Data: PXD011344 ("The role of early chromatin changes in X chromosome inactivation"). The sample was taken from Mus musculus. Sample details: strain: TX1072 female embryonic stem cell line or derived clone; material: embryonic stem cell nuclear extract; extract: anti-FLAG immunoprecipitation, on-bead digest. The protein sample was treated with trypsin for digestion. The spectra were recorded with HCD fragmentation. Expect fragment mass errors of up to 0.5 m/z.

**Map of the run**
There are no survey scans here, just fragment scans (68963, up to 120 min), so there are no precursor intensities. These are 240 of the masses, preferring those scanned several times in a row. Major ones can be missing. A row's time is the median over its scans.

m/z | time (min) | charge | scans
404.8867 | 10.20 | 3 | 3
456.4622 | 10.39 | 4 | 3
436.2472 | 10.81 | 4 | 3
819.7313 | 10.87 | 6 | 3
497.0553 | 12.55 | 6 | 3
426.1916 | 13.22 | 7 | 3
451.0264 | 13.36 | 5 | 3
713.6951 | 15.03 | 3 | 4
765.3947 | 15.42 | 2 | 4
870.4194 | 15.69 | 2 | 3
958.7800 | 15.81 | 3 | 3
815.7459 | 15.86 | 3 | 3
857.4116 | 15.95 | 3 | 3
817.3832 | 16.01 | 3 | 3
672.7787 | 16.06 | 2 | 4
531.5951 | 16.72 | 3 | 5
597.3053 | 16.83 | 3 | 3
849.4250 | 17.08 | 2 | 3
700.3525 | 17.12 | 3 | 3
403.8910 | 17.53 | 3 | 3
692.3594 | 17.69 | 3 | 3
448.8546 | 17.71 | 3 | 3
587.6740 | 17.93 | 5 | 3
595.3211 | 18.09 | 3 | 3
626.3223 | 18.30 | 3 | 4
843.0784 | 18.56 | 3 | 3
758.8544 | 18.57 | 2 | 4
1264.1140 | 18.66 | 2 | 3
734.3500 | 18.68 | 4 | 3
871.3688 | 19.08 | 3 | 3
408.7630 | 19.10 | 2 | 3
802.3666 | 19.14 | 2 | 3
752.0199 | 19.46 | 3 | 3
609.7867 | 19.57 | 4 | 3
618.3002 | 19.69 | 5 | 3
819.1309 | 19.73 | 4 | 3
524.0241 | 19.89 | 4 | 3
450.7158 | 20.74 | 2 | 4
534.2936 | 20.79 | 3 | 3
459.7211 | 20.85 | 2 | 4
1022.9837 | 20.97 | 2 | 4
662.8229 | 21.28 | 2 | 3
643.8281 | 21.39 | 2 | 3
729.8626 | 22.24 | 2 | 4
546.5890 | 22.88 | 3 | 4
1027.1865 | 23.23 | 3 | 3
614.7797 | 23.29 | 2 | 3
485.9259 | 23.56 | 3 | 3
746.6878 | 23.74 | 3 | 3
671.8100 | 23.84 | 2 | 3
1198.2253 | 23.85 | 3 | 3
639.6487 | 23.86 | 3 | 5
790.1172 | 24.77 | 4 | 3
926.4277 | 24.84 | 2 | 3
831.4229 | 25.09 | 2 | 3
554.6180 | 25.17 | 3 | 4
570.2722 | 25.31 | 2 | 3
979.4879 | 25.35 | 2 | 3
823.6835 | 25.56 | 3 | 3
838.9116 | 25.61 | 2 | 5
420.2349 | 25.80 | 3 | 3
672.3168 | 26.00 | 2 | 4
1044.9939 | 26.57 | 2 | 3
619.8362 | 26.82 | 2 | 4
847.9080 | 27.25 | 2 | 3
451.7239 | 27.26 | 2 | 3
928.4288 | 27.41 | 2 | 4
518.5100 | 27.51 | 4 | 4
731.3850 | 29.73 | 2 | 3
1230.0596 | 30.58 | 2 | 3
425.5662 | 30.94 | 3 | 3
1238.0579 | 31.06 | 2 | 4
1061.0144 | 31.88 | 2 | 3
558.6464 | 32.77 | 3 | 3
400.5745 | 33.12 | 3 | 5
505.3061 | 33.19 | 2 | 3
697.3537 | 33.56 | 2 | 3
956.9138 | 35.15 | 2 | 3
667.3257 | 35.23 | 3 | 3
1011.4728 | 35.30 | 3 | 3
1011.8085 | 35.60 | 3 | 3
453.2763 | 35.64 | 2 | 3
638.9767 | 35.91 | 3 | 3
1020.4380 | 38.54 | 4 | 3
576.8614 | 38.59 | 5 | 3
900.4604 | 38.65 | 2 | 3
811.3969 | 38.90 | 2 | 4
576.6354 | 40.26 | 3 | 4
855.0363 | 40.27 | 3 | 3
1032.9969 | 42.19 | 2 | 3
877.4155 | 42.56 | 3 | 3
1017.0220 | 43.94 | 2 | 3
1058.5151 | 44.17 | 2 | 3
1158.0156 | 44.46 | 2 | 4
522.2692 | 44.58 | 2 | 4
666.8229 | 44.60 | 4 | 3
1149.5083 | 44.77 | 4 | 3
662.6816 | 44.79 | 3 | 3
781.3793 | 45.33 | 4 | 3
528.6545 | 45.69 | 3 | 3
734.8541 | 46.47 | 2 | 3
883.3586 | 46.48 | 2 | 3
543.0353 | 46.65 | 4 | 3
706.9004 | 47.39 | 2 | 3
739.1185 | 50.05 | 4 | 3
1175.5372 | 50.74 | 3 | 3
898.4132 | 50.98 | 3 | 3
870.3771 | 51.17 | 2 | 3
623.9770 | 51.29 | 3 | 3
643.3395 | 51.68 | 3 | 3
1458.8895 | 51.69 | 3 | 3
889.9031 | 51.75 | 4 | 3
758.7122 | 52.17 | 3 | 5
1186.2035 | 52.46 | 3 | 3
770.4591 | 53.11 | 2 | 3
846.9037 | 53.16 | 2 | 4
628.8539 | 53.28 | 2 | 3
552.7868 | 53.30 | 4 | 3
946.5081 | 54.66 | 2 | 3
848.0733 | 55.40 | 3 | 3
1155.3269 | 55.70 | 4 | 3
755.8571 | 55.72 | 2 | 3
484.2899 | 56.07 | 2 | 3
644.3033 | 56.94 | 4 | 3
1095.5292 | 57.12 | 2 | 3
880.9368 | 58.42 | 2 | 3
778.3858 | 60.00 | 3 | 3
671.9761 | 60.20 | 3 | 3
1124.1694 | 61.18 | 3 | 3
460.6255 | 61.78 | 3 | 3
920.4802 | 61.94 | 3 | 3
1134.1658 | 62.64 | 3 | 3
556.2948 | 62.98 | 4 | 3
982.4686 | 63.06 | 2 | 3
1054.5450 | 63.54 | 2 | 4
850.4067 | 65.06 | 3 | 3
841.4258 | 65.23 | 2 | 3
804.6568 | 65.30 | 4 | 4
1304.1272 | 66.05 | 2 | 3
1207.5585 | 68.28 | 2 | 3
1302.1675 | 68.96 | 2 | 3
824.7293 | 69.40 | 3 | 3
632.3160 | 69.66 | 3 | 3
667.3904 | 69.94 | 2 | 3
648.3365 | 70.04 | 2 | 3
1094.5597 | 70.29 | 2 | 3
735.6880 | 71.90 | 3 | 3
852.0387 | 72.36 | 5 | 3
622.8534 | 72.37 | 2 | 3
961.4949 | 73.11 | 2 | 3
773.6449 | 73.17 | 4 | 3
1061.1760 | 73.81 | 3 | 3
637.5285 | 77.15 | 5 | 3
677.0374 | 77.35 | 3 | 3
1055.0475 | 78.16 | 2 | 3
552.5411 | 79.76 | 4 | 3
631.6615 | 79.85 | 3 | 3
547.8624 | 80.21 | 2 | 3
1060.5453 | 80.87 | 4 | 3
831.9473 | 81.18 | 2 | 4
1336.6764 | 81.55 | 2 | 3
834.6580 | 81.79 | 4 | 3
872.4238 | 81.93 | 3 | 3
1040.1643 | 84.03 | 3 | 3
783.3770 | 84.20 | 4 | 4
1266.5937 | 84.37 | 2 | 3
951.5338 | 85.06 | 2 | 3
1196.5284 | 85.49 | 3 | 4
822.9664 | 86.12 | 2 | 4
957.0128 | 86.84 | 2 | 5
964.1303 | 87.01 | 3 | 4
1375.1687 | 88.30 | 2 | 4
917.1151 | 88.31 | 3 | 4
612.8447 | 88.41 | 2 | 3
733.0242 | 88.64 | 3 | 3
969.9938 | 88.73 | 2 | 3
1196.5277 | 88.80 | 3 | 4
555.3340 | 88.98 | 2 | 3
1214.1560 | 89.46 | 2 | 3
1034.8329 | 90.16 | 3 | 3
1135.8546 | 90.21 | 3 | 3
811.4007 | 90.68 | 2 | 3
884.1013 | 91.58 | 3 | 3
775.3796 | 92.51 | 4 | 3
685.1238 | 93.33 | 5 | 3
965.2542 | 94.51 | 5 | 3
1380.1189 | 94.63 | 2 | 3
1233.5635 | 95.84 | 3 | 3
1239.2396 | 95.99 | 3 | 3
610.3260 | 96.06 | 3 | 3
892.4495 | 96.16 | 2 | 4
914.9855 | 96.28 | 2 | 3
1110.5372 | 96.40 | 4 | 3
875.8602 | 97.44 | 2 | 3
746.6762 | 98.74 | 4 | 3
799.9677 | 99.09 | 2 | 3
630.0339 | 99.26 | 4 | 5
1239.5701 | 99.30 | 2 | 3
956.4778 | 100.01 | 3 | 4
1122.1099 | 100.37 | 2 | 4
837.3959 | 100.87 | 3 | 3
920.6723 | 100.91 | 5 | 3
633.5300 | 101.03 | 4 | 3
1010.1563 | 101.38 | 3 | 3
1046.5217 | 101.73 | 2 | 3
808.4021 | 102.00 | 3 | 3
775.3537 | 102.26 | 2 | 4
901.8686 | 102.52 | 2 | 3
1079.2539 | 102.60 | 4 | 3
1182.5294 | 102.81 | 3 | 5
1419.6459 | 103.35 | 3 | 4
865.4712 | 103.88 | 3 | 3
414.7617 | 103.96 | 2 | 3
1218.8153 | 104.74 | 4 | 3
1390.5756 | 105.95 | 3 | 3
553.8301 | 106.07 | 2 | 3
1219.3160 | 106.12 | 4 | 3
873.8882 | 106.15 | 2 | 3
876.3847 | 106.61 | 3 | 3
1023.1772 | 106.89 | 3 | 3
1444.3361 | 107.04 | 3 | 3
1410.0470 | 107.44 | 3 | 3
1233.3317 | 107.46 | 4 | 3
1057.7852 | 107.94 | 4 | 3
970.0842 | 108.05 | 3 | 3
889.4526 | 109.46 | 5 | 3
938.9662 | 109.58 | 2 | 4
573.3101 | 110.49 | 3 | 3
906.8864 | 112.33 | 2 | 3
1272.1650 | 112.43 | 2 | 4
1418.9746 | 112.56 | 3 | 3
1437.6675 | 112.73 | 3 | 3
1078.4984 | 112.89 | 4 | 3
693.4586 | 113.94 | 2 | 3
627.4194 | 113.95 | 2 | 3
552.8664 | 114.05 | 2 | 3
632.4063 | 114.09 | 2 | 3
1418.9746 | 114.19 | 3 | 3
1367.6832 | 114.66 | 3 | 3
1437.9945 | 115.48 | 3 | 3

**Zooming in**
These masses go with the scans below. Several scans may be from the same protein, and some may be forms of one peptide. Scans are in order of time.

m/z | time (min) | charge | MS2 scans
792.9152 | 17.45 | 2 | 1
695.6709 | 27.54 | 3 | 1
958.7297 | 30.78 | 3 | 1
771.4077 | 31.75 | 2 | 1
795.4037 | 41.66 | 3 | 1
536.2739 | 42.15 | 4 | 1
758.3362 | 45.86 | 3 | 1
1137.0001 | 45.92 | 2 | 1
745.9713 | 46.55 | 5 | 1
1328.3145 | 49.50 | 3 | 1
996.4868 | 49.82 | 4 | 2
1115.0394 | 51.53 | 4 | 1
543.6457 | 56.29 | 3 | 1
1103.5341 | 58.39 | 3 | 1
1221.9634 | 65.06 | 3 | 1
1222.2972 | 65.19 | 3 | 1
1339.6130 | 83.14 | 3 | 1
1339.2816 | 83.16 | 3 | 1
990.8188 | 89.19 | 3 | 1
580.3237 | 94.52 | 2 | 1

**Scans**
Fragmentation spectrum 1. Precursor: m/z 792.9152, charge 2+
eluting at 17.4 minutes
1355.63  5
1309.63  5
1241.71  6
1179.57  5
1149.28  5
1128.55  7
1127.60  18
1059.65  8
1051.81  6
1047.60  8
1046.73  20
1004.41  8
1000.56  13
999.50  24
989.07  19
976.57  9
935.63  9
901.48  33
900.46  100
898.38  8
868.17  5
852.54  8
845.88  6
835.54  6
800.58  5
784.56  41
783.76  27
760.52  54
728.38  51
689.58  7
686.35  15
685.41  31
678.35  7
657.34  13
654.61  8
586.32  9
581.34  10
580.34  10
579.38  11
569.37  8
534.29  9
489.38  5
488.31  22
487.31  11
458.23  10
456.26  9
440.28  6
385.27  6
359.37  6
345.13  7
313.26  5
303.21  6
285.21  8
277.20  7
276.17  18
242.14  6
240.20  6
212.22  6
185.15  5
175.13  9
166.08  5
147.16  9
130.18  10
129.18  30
Hits:
1) KTDLQVPETAPETR | 99%
Protein: Telomere-associated protein RIF1 (Rif1, Q6PR54)
Fragment assignments: 175.13 y(1), 212.22 b(2)-H2O, 276.17 y(2), 345.13 b(3), 440.28 b(4)-H2O, 456.26 b(8)++, 458.23 b(4), 569.37 b(5)-NH3, 586.32 b(5), 657.34 y(6)-NH3 or a(6), 678.35 y(12)++, 685.41 b(6), 686.35 b(6) isotope, 783.76 prec-H2O++, 900.46 y(8), 901.48 y(8) isotope, 999.50 y(9), 1000.56 y(9) isotope, 1127.60 y(10), 1128.55 y(10) isotope, 1309.63 b(12), 1355.63 y(12)

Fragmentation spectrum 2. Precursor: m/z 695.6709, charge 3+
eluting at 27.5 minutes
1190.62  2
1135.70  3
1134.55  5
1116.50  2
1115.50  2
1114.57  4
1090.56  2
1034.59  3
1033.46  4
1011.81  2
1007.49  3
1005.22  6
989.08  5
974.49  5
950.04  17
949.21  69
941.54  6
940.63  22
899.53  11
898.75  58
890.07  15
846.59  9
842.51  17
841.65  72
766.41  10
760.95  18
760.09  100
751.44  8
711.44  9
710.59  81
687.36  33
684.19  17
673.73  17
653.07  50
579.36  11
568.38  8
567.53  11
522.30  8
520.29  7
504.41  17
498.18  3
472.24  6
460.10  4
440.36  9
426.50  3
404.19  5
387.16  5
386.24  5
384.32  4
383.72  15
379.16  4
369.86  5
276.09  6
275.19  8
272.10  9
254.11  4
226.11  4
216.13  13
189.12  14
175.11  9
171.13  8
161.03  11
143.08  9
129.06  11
Hits:
1) STTNYVDFYSTKRPSYR | 99%
Protein: Plakophilin-4 (Pkp4, Q68FH0)
Fragment assignments: 161.03 a(2), 171.13 b(2)-H2O, 175.11 y(1), 189.12 b(2), 272.10 b(3)-H2O, 386.24 b(4)-H2O, 387.16 b(4)-NH3, 404.19 b(4), 522.30 y(4), 579.36 y(9)++, 653.07 y(10)++, 710.59 y(11)++, 760.09 y(12)++, 841.65 y(13)++, 898.75 y(14)++, 949.21 y(15)++

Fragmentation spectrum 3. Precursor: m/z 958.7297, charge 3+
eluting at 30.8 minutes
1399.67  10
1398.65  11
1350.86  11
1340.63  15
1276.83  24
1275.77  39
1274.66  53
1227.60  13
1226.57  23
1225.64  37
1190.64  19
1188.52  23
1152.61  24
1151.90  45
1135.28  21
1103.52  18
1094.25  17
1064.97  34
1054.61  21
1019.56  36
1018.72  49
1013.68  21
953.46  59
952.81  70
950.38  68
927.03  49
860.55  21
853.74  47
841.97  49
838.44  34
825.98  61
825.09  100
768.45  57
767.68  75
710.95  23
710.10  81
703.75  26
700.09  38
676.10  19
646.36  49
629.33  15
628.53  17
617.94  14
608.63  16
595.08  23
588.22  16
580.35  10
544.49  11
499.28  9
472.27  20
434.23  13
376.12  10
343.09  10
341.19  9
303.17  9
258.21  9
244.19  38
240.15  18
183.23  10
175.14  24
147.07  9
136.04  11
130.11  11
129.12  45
Hits:
1) RRYEPYGMYSDDDANSDASSVCSER picked at isotope +1 | 90%
Protein: CLIP-associating protein 1 (Clasp1, Q80TV8)
Fragment assignments: 129.12 a(1), 136.04 immonium Y, 175.14 y(1), 303.17 b(4)++, 710.10 b(11)++, 767.68 b(12)++, 825.09 b(13)++, 838.44 y(8), 860.55 b(14)++, 952.81 prec-H2O+++, 953.46 y(9), 1018.72 b(17)++, 1135.28 y(21)++, 1190.64 b(21)++ or y(22)-H2O++, 1225.64 y(12), 1226.57 y(12) isotope, 1340.63 y(13)

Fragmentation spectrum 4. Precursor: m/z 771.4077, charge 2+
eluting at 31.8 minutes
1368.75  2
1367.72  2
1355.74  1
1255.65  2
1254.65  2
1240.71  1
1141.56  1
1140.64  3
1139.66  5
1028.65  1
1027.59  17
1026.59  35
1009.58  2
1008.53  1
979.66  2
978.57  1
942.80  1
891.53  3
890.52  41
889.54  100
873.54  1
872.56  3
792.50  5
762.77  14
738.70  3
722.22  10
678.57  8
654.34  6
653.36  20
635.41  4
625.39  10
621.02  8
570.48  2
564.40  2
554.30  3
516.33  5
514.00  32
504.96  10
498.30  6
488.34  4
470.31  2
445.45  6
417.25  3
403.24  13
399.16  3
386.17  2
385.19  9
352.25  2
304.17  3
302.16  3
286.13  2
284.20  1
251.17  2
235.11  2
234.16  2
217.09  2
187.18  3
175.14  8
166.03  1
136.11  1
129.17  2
Hits:
1) VSDTIHPNNYLIR | 99%
Protein: Plakophilin-4 (Pkp4, Q68FH0)
Fragment assignments: 136.11 immonium Y, 175.14 y(1), 187.18 b(2), 284.20 b(3)-H2O, 302.16 b(3), 385.19 b(4)-H2O, 386.17 b(4)-H2O isotope, 403.24 b(4), 445.45 y(7)++, 488.34 a(5), 498.30 b(5)-H2O, 514.00 y(8)++, 516.33 b(5), 564.40 y(4), 570.48 y(9)++, 621.02 y(10)++, 625.39 a(6), 635.41 b(6)-H2O, 653.36 b(6), 654.34 b(6) isotope, 678.57 y(5) or y(11)++, 722.22 y(12)++, 762.77 prec-H2O++, 792.50 y(6), 872.56 y(7)-NH3, 873.54 y(7)-NH3 isotope, 889.54 y(7), 890.52 y(7) isotope, 978.57 b(9), 1009.58 y(8)-NH3, 1026.59 y(8), 1027.59 y(8) isotope, 1139.66 y(9), 1140.64 y(9) isotope, 1254.65 b(11), 1255.65 b(11) isotope, 1367.72 b(12)

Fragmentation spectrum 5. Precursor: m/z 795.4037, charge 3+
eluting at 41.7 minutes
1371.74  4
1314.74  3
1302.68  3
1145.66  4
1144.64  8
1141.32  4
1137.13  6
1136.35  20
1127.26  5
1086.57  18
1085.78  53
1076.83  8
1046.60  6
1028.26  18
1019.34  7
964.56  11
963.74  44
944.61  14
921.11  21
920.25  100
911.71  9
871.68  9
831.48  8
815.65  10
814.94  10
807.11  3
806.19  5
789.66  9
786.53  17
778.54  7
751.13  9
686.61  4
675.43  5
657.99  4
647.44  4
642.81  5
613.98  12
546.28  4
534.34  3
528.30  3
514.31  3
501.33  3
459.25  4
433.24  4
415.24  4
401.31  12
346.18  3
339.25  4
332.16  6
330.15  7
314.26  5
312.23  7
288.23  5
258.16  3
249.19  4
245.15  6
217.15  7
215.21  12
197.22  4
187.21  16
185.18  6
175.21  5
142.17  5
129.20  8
Hits:
1) LTDESPIQENLTEKGNTLPER | 99%
Protein: Telomere-associated protein RIF1 (Rif1, Q6PR54)
Fragment assignments: 175.21 y(1), 187.21 a(2), 197.22 b(2)-H2O, 215.21 b(2), 312.23 b(3)-H2O, 330.15 b(3), 401.31 y(3), 459.25 b(4), 514.31 y(4), 528.30 b(5)-H2O, 546.28 b(5), 613.98 y(16)+++, 686.61 y(12)++, 751.13 y(13)++, 786.53 y(7), 789.66 prec-H2O+++, 814.94 y(14)++, 871.68 y(15)++, 920.25 y(16)++, 963.74 y(17)++, 1028.26 y(18)++, 1085.78 y(19)++, 1136.35 y(20)++, 1144.64 y(10), 1145.66 y(10) isotope, 1371.74 y(12)

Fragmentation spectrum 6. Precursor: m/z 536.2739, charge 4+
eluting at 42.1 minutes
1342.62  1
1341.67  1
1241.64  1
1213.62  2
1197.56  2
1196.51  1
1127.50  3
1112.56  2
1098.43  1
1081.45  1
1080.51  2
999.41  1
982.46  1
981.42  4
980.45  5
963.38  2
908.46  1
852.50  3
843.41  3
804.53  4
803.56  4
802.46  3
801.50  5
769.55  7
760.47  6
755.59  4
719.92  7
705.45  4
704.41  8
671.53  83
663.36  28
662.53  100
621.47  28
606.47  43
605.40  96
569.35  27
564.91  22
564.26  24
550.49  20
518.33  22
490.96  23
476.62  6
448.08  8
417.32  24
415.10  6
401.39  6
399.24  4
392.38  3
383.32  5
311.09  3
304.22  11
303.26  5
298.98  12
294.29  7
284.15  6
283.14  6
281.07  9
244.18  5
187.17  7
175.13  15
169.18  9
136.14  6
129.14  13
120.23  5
Hits:
1) KDGWNQNHFITPVSTLER | 99%
Protein: Plakophilin-4 (Pkp4, Q68FH0)
Fragment assignments: 120.23 immonium F, 175.13 y(1), 244.18 b(2), 283.14 b(3)-H2O, 303.26 y(5)++, 304.22 y(2), 399.24 y(3)-H2O, 401.39 y(7)++, 417.32 y(3), 448.08 b(11)+++, 490.96 b(8)++, 518.33 y(4), 564.26 b(9)++, 605.40 y(5), 606.47 y(5) isotope, 662.53 b(11)-H2O++, 671.53 b(11)++, 704.41 y(6), 705.45 y(6) isotope, 719.92 b(12)++, 760.47 b(13)-H2O++, 769.55 b(13)++, 801.50 y(7), 802.46 y(7) isotope, 843.41 b(7), 963.38 b(8)-NH3, 980.45 b(8), 1127.50 b(9), 1341.67 b(11), 1342.62 b(11) isotope

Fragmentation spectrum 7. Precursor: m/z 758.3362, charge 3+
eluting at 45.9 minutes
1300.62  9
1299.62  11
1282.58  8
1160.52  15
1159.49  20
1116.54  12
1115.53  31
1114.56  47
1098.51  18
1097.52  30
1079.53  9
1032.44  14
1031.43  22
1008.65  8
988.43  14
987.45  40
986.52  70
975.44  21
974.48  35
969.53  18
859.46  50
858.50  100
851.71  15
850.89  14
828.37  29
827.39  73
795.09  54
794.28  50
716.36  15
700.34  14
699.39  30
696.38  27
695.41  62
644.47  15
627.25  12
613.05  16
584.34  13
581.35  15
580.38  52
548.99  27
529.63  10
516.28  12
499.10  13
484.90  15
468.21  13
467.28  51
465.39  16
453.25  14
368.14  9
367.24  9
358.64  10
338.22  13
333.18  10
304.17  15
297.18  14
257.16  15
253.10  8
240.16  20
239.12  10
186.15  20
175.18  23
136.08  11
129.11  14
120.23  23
Hits:
1) TVHDMDQFGQQQYDIYER | 99%
Protein: Plakophilin-4 (Pkp4, Q68FH0)
Fragment assignments: 120.23 immonium F, 136.08 immonium Y, 175.18 y(1), 304.17 y(2), 338.22 b(3), 453.25 b(4), 467.28 y(3), 468.21 y(3) isotope, 516.28 b(9)++, 580.38 y(4), 581.35 y(4) isotope, 584.34 b(5), 644.47 b(11)++, 695.41 y(5), 696.38 y(5) isotope, 699.39 b(6), 700.34 b(6) isotope, 827.39 b(7), 828.37 b(7) isotope, 858.50 y(6), 859.46 y(6) isotope, 969.53 y(7)-NH3, 974.48 b(8), 975.44 b(8) isotope, 986.52 y(7), 987.45 y(7) isotope, 1031.43 b(9), 1032.44 b(9) isotope, 1097.52 y(8)-NH3, 1098.51 y(8)-NH3 isotope, 1114.56 y(8), 1115.53 y(8) isotope, 1159.49 b(10), 1160.52 b(10) isotope, 1282.58 y(10)-NH3, 1299.62 y(10), 1300.62 y(10) isotope

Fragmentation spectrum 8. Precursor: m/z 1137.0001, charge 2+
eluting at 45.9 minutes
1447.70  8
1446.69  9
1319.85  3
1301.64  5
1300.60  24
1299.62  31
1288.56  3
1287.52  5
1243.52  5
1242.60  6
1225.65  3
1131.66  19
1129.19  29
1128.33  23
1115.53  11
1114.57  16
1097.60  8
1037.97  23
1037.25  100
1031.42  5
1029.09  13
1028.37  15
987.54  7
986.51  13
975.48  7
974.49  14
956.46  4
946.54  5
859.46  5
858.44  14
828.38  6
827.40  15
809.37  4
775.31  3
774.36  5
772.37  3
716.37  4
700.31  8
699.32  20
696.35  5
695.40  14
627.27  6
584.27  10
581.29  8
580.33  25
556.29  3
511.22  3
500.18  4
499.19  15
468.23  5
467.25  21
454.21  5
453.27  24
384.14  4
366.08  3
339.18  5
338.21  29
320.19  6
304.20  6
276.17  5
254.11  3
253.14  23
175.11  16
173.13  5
Same neutral mass as scan 7, at another charge and at about the same time. Shared peaks include that scan's y(2), y(3), y(4), y(5), y(6), y(7), y(8) and y(10).
Hits:
1) TVHDMDQFGQQQYDIYER | 99%
Protein: Plakophilin-4 (Pkp4, Q68FH0)
Fragment assignments: 173.13 a(2), 175.11 y(1), 304.20 y(2), 320.19 b(3)-H2O, 338.21 b(3), 453.27 b(4), 454.21 b(4) isotope, 467.25 y(3), 468.23 y(3) isotope, 556.29 a(5), 580.33 y(4), 581.29 y(4) isotope, 584.27 b(5), 695.40 y(5), 696.35 y(5) isotope, 699.32 b(6), 700.31 b(6) isotope, 809.37 b(7)-H2O, 827.40 b(7), 828.38 b(7) isotope, 858.44 y(6), 859.46 y(6) isotope, 946.54 a(8), 956.46 b(8)-H2O, 974.49 b(8), 975.48 b(8) isotope, 986.51 y(7), 987.54 y(7) isotope, 1031.42 b(9), 1037.25 y(16)++, 1097.60 y(8)-NH3, 1114.57 y(8), 1115.53 y(8) isotope, 1128.33 prec-H2O++, 1225.65 y(9)-NH3, 1242.60 y(9), 1243.52 y(9) isotope, 1287.52 b(11), 1288.56 b(11) isotope, 1299.62 y(10), 1300.60 y(10) isotope, 1446.69 y(11), 1447.70 y(11) isotope

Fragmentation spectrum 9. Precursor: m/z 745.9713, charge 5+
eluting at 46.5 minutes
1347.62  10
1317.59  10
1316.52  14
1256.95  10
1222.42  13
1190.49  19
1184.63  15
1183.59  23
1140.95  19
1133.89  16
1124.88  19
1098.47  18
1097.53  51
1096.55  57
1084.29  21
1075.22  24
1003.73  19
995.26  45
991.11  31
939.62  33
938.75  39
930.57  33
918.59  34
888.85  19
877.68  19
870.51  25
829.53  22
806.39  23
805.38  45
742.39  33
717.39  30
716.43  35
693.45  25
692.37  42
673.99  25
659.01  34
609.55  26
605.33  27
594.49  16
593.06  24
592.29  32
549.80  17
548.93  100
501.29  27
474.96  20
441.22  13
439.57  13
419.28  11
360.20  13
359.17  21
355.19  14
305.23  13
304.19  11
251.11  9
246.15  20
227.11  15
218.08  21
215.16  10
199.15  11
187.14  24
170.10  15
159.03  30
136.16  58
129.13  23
Hits:
1) VSDTIHPNNYLIRTEPEQGTLYSPEQTSLHER picked at isotope +1 | 75%
2) VSDTIHPNN[+0.9840]YLIRTEPEQGTLYSPEQTSLHER | 5%
3) VSDTIHPN[+0.9840]NYLIRTEPEQGTLYSPEQTSLHER | 5%
Protein: a variant or close relative of Plakophilin-4 (Pkp4, Q68FH0)
Fragment assignments (top candidate): 136.16 immonium Y, 159.03 a(2), 187.14 b(2), 304.19 y(2), 441.22 y(3), 548.93 y(9)++, 592.29 y(10)++, 673.99 y(11)++, 742.39 y(6), 870.51 y(7), 877.68 b(15)++, 995.26 b(26)+++, 1096.55 y(9), 1133.89 b(20)++, 1183.59 y(10), 1184.63 y(10) isotope, 1190.49 b(21)++

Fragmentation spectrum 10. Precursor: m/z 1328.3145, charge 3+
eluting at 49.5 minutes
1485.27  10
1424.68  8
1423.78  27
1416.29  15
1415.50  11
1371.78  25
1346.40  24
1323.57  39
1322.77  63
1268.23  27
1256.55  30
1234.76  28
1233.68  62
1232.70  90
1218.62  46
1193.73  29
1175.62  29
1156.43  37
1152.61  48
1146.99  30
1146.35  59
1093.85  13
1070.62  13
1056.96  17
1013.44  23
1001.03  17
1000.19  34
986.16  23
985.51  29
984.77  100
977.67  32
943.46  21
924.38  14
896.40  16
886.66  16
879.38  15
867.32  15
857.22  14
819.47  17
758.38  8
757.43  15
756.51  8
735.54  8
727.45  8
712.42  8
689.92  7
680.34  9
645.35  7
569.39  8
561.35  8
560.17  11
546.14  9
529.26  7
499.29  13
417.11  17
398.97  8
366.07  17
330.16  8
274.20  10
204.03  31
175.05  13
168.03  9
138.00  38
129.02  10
Hits:
1) LTDESPIQENLTEKGNTLPERTSGEPSVNAEIDQNR picked at isotope +1 | 90%
Protein: Telomere-associated protein RIF1 (Rif1, Q6PR54)
Fragment assignments: 175.05 y(1), 330.16 b(3), 417.11 y(3), 529.26 b(5)-NH3, 546.14 b(5), 645.35 y(5), 756.51 b(7), 757.43 y(6)-NH3, 867.32 b(8)-NH3, 985.51 a(9), 1000.19 y(18)++, 1013.44 b(9), 1056.96 y(19)++, 1146.35 y(31)+++, 1218.62 y(33)+++, 1256.55 y(23)++, 1371.78 y(12) or y(25)++, 1485.27 y(27)++

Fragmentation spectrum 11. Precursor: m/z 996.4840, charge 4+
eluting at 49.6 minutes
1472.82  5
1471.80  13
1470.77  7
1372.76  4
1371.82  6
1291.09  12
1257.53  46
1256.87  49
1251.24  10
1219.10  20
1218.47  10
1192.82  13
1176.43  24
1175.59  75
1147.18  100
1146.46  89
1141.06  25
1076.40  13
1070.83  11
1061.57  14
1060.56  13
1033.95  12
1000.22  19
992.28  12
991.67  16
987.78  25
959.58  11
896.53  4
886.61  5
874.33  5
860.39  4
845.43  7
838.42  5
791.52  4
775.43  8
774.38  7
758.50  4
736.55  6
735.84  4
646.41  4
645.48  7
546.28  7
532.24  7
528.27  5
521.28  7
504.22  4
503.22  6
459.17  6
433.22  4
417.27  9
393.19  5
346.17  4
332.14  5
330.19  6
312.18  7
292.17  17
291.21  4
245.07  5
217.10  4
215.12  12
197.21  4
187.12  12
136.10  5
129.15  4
Hits:
1) LTDESPIQENLTEKGN[+0.9840]TLPERTSGEPSVNAEIDQNR | 30%
2) LTDESPIQEN[+0.9840]LTEKGNTLPERTSGEPSVNAEIDQNR | 15%
3) LTDESPIQ[+0.9840]ENLTEKGNTLPERTSGEPSVNAEIDQNR | 15%
4) LTDESPIQENLTEKGNTLPER[+0.9840]TSGEPSVNAEIDQNR | 10%
Protein: Telomere-associated protein RIF1 (Rif1, Q6PR54), if the peptide is right
Fragment assignments (top candidate): 187.12 a(2), 197.21 b(2)-H2O, 215.12 b(2), 312.18 b(3)-H2O, 330.19 b(3), 417.27 y(3), 459.17 b(4), 528.27 b(5)-H2O, 532.24 y(4), 546.28 b(5), 645.48 y(5), 646.41 y(5) isotope, 758.50 y(14)++, 774.38 y(6), 845.43 y(7), 959.58 y(8), 992.28 prec-H2O++++, 1000.22 y(18)++, 1033.95 y(28)+++, 1070.83 b(30)+++ or y(29)-H2O+++, 1146.46 y(31)+++, 1257.53 y(23)++, 1470.77 b(13)

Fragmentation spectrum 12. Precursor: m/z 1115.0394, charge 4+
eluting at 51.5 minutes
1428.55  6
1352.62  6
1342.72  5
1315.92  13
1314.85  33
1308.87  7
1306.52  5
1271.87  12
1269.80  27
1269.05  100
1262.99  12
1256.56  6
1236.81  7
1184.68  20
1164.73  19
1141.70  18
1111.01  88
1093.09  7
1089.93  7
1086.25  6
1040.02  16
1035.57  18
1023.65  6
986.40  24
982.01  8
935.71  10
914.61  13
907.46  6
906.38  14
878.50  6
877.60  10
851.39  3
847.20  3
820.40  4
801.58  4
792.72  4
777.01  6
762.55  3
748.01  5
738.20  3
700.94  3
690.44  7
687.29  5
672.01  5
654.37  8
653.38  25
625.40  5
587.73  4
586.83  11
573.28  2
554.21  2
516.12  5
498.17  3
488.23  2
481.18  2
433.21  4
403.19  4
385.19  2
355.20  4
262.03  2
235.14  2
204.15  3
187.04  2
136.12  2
Hits:
1) VSDTIHPNNYLIRTEPEQGTLYSPEQTSLHESEGSLGNSR picked at isotope +1 | 80%
Protein: Plakophilin-4 (Pkp4, Q68FH0), if the peptide is right
Fragment assignments: 136.12 immonium Y, 385.19 b(4)-H2O, 403.19 b(4), 433.21 y(4), 586.83 y(11)++, 625.40 a(6), 653.38 b(6), 654.37 b(6) isotope, 690.44 y(7), 762.55 b(13)++, 877.60 b(15)++, 906.38 y(9), 907.46 y(9) isotope, 914.61 y(17)++, 1035.57 y(10), 1141.70 b(10) or b(30)+++, 1184.68 b(31)+++, 1269.05 y(34)+++, 1271.87 b(22)++

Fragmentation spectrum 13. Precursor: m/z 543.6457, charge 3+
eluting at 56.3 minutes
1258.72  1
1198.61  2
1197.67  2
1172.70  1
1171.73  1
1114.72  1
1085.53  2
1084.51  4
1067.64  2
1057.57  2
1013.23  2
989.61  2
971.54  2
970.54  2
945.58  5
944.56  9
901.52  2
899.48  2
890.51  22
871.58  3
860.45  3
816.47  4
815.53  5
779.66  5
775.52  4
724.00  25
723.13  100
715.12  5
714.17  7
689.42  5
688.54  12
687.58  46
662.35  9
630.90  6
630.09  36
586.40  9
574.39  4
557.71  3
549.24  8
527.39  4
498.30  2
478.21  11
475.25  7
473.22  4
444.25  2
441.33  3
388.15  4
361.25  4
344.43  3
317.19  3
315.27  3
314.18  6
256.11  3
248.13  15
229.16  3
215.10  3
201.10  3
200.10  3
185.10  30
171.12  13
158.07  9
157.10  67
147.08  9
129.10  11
Hits:
1) ALADSGGIEKLVNITK | 99%
Protein: Plakophilin-4 (Pkp4, Q68FH0)
Fragment assignments: 129.10 y(1)-H2O, 147.08 y(1), 157.10 a(2), 185.10 b(2), 248.13 y(2), 256.11 b(3), 361.25 y(3), 475.25 y(4), 549.24 y(10)-NH3++ or y(10)-H2O++, 574.39 y(5), 586.40 y(11)++, 630.09 y(12)++, 687.58 y(13)++, 723.13 y(14)++, 779.66 y(15)++, 815.53 y(7), 944.56 y(8), 945.58 y(8) isotope, 1057.57 y(9), 1114.72 y(10), 1171.73 y(11), 1258.72 y(12)

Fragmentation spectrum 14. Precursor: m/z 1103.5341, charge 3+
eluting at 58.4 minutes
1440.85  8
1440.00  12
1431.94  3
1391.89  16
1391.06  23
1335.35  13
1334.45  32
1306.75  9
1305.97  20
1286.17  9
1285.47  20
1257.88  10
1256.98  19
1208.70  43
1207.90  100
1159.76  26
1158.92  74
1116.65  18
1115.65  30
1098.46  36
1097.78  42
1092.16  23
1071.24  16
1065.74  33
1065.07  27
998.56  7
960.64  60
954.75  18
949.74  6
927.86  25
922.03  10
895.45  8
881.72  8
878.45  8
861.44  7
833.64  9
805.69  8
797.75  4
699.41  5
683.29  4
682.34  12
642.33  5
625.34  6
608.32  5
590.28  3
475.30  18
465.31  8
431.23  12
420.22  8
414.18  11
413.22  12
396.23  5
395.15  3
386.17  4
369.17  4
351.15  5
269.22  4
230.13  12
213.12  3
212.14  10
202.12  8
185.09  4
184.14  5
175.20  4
Hits:
1) QTSNPNGPVPQYQTTTRVGS[+79.9663]PLTLTDAQTR | 60%
2) QTSNPNGPVPQY[+79.9663]QTTTRVGSPLTLTDAQTR | 10%
3) QTSNPNGPVPQYQTTTRVGSPLT[+79.9663]LTDAQTR | 5%
Protein: Plakophilin-4 (Pkp4, Q68FH0), if the peptide is right
Fragment assignments (top candidate): 175.20 y(1), 202.12 a(2), 212.14 b(2)-H2O, 230.13 b(2), 386.17 y(3)-H2O, 413.22 b(4)-H2O, 431.23 b(4), 475.30 y(4), 590.28 y(5), 625.34 b(6)-NH3, 642.33 b(6), 682.34 b(7)-NH3, 683.29 b(7)-NH3 isotope, 699.41 b(7), 805.69 y(21)+++, 878.45 b(9)-NH3, 895.45 b(9), 949.74 y(17)++, 960.64 y(26)+++, 1071.24 prec-H3PO4+++, 1115.65 y(10), 1116.65 y(10) isotope, 1158.92 y(20)++ or y(21)-H3PO4++, 1207.90 y(21)++, 1256.98 y(22)++ or y(23)-H3PO4++, 1285.47 y(24)-H3PO4++, 1305.97 y(23)++, 1334.45 y(24)++, 1391.06 y(25)++ or y(26)-H3PO4++, 1440.00 y(26)++

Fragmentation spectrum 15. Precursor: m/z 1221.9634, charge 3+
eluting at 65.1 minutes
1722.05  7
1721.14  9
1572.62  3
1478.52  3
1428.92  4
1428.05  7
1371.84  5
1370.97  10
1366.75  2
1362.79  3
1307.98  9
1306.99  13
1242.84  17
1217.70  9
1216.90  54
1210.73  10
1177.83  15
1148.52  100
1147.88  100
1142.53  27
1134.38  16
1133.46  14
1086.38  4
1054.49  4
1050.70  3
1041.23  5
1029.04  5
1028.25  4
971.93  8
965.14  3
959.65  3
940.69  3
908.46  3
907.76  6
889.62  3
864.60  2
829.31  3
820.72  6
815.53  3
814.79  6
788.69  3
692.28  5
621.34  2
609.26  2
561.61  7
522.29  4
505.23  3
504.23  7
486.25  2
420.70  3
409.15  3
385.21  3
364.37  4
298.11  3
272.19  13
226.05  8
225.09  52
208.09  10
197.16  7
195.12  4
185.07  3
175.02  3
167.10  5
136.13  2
Hits:
1) SHPSLSTTNQQMSPIIQSVGSTSSSPALLGIREPR | 90%
Protein: Plakophilin-4 (Pkp4, Q68FH0)
Fragment assignments: 175.02 y(1), 197.16 a(2), 208.09 b(2)-NH3, 225.09 b(2), 272.19 y(2), 364.37 y(6)++, 409.15 b(4), 504.23 b(5)-H2O, 522.29 b(5), 609.26 b(6), 907.76 y(18)++, 908.46 b(9)-NH3, 1028.25 y(20)++, 1133.46 y(22)++

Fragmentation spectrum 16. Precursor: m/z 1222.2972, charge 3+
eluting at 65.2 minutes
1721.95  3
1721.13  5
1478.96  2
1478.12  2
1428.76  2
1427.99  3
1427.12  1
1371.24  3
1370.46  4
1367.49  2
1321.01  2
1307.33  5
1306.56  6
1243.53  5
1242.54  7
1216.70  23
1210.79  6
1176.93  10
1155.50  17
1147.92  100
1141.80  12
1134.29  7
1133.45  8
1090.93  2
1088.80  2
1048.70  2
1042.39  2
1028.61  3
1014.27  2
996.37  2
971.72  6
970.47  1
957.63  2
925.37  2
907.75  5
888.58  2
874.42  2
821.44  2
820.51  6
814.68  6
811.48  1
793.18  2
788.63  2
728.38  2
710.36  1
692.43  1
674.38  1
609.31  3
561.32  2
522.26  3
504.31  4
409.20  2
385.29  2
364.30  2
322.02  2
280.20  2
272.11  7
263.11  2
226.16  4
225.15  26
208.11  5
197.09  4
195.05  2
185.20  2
Hits:
1) SHPSLSTTNQQMSPIIQ[+0.9840]SVGSTSSSPALLGIREPR | 40%
2) SHPSLSTTNQQMSPIIQSVGSTSSSPALLGIREPR picked at isotope +1 | 35%
Protein: Plakophilin-4 (Pkp4, Q68FH0), if the peptide is right
Fragment assignments (top candidate): 197.09 a(2), 225.15 b(2), 272.11 y(2), 409.20 b(4), 504.31 b(5)-H2O, 522.26 b(5), 609.31 b(6), 814.68 y(16)++, 907.75 y(18)++, 1028.61 y(20)++, 1141.80 y(33)-H2O+++ or b(22)++, 1147.92 y(33)+++, 1216.70 prec-H2O+++, 1242.54 y(24)++, 1306.56 y(25)++, 1321.01 b(26)++, 1427.99 y(27)++, 1721.13 y(33)++

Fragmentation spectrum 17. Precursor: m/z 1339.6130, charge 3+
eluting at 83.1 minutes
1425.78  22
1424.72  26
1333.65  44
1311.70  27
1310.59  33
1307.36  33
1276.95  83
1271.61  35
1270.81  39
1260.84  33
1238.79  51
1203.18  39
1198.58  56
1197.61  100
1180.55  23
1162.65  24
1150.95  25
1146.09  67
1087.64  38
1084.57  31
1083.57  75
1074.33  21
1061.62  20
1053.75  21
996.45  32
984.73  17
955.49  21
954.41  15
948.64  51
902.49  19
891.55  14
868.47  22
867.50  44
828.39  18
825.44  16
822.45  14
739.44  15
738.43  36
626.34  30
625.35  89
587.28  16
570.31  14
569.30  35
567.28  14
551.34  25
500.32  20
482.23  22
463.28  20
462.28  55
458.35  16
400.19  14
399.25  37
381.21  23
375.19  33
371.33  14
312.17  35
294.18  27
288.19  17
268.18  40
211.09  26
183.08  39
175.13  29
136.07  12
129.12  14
Hits:
1) TSPLTSPTNCSHGGLSPSMLDYDTENLNSEEIYSSLR picked at isotope +1 | 95%
Protein: a variant or close relative of CLIP-associating protein 1 (Clasp1, Q80TV8)
Fragment assignments: 136.07 immonium Y, 175.13 y(1), 268.18 b(3)-H2O, 288.19 y(2), 294.18 b(6)++, 375.19 y(3), 381.21 b(4)-H2O, 399.25 b(4), 400.19 b(4) isotope, 462.28 y(4), 463.28 y(4) isotope, 482.23 b(5)-H2O, 500.32 b(5), 569.30 b(6)-H2O, 570.31 b(6)-H2O isotope, 587.28 b(6), 625.35 y(5), 626.34 y(5) isotope, 738.43 y(6), 739.44 y(6) isotope, 828.39 y(14)++, 867.50 y(7), 868.47 y(7) isotope, 996.45 y(8), 1083.57 y(9), 1084.57 y(9) isotope, 1180.55 y(10)-NH3, 1197.61 y(10), 1198.58 y(10) isotope, 1238.79 y(21)++, 1276.95 y(35)+++, 1310.59 y(11), 1311.70 y(11) isotope, 1333.65 prec-H2O+++, 1424.72 y(12), 1425.78 y(12) isotope

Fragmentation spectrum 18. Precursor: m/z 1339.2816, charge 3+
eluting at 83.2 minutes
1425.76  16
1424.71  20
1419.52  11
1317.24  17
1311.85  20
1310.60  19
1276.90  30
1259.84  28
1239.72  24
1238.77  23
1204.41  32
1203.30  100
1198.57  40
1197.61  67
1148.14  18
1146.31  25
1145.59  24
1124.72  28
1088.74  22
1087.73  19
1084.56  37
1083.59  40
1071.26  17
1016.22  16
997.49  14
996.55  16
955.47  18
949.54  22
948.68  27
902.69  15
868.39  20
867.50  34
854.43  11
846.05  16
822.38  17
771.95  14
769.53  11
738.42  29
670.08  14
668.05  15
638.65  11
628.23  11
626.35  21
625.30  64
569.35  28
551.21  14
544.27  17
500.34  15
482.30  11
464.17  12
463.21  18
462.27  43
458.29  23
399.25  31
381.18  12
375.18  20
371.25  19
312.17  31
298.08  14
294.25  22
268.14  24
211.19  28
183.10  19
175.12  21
Hits:
1) TSPLTSPTNCSHGGLSPSMLDYDTENLNSEEIYSSLR | 90%
Protein: a variant or close relative of CLIP-associating protein 1 (Clasp1, Q80TV8)
Fragment assignments: 175.12 y(1), 268.14 b(3)-H2O, 371.25 a(4), 375.18 y(3), 381.18 b(4)-H2O, 399.25 b(4), 462.27 y(4), 463.21 y(4) isotope, 482.30 b(5)-H2O, 500.34 b(5), 569.35 b(6)-H2O, 625.30 y(5), 626.35 y(5) isotope, 738.42 y(6), 867.50 y(7), 868.39 y(7) isotope, 996.55 y(8), 1083.59 y(9), 1197.61 y(10), 1198.57 y(10) isotope, 1238.77 y(21)++, 1276.90 y(35)+++, 1310.60 y(11), 1424.71 y(12), 1425.76 y(12) isotope

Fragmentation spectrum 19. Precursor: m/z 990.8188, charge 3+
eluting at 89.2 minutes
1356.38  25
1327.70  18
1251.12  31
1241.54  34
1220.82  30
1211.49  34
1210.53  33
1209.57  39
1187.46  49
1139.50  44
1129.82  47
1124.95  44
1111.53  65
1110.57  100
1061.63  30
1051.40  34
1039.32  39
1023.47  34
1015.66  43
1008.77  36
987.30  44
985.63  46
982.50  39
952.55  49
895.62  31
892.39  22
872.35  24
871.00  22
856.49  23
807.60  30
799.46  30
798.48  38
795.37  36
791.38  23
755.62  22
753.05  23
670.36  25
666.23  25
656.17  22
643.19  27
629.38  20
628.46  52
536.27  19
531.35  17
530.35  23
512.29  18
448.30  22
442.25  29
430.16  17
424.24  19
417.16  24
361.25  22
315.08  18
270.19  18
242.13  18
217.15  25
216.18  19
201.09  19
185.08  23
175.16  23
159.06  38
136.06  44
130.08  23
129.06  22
Hits:
1) SEEALIGRLDVNTQSFVSDIEMSSGER picked at isotope +1 | 85%
Protein: Telomere-associated protein RIF1 (Rif1, Q6PR54)
Fragment assignments: 175.16 y(1), 217.15 b(2), 361.25 y(3), 417.16 b(4), 430.16 y(4)-H2O, 448.30 y(4), 512.29 b(5)-H2O or y(9)++, 530.35 b(5), 643.19 b(6), 666.23 y(6), 795.37 y(7), 807.60 b(15)++, 856.49 b(8), 1023.47 y(9), 1110.57 y(10), 1111.53 y(10) isotope, 1209.57 y(11), 1210.53 y(11) isotope, 1220.82 y(22)++

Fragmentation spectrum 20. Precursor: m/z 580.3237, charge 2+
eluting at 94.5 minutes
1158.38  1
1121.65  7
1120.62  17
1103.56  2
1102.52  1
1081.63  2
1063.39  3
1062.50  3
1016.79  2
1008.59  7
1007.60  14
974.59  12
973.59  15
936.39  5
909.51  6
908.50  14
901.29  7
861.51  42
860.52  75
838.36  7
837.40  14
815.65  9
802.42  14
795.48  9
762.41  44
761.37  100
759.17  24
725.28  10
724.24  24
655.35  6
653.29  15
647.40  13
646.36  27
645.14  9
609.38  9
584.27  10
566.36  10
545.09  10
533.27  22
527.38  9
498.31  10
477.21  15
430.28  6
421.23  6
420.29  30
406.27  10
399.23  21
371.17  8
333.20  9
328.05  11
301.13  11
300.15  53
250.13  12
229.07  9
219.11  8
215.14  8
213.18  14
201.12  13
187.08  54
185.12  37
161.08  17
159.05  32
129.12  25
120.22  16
Hits:
1) DALVDIIGICK | 99%
Protein: Replication protein A 70 kDa DNA-binding subunit (Rpa1, Q8VEE4)
Fragment assignments: 129.12 y(1)-H2O, 159.05 a(2), 187.08 b(2), 250.13 y(2), 300.15 b(3), 371.17 a(4), 399.23 b(4), 420.29 y(4), 421.23 y(4) isotope, 533.27 y(5), 609.38 b(6)-H2O, 646.36 y(6), 647.40 y(6) isotope, 761.37 y(7), 762.41 y(7) isotope, 860.52 y(8), 861.51 y(8) isotope, 973.59 y(9)

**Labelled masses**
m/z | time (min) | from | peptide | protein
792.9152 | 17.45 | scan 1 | KTDLQVPETAPETR | Rif1
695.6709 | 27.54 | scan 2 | STTNYVDFYSTKRPSYR | Pkp4
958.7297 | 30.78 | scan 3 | RRYEPYGMYSDDDANSDASSVCSER picked at isotope +1 | Clasp1
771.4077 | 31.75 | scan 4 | VSDTIHPNNYLIR | Pkp4
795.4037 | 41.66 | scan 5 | LTDESPIQENLTEKGNTLPER | Rif1
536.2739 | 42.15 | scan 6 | KDGWNQNHFITPVSTLER | Pkp4
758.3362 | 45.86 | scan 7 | TVHDMDQFGQQQYDIYER | Pkp4
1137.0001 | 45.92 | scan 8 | TVHDMDQFGQQQYDIYER | Pkp4
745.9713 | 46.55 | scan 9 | VSDTIHPNNYLIRTEPEQGTLYSPEQTSLHER picked at isotope +1 (uncertain) | a variant or close relative of Pkp4
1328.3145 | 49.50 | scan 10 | LTDESPIQENLTEKGNTLPERTSGEPSVNAEIDQNR picked at isotope +1 | Rif1
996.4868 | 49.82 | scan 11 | LTDESPIQENLTEKGN[+0.9840]TLPERTSGEPSVNAEIDQNR (only a guess) | Rif1, if the peptide is right
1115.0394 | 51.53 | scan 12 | VSDTIHPNNYLIRTEPEQGTLYSPEQTSLHESEGSLGNSR picked at isotope +1 (uncertain) | Pkp4, if the peptide is right
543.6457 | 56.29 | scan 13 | ALADSGGIEKLVNITK | Pkp4
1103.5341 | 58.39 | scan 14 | QTSNPNGPVPQYQTTTRVGS[+79.9663]PLTLTDAQTR (uncertain) | Pkp4, if the peptide is right
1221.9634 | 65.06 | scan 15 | SHPSLSTTNQQMSPIIQSVGSTSSSPALLGIREPR | Pkp4
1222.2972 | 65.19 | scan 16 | SHPSLSTTNQQMSPIIQ[+0.9840]SVGSTSSSPALLGIREPR (only a guess) | Pkp4, if the peptide is right
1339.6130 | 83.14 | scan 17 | TSPLTSPTNCSHGGLSPSMLDYDTENLNSEEIYSSLR picked at isotope +1 | a variant or close relative of Clasp1
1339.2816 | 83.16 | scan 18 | TSPLTSPTNCSHGGLSPSMLDYDTENLNSEEIYSSLR | a variant or close relative of Clasp1
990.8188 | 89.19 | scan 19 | SEEALIGRLDVNTQSFVSDIEMSSGER picked at isotope +1 | Rif1
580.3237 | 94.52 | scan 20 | DALVDIIGICK | Rpa1

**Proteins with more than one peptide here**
- Scans 1, 5, 10 and 19: 4 peptides of Telomere-associated protein RIF1 (Rif1, Q6PR54). These scans cover residues 1453-1488, 1738-1751 and 2003-2029 of its 2419 residues. Scan 11 may belong here too.
- Scans 2, 4, 6, 7, 8, 9, 13 and 15: 7 peptides of Plakophilin-4 (Pkp4, Q68FH0) or of its close relatives. Scans 12, 14 and 16 may belong here too.
- Scans 3, 17 and 18: 2 peptides of CLIP-associating protein 1 (Clasp1, Q80TV8) or of its close relatives.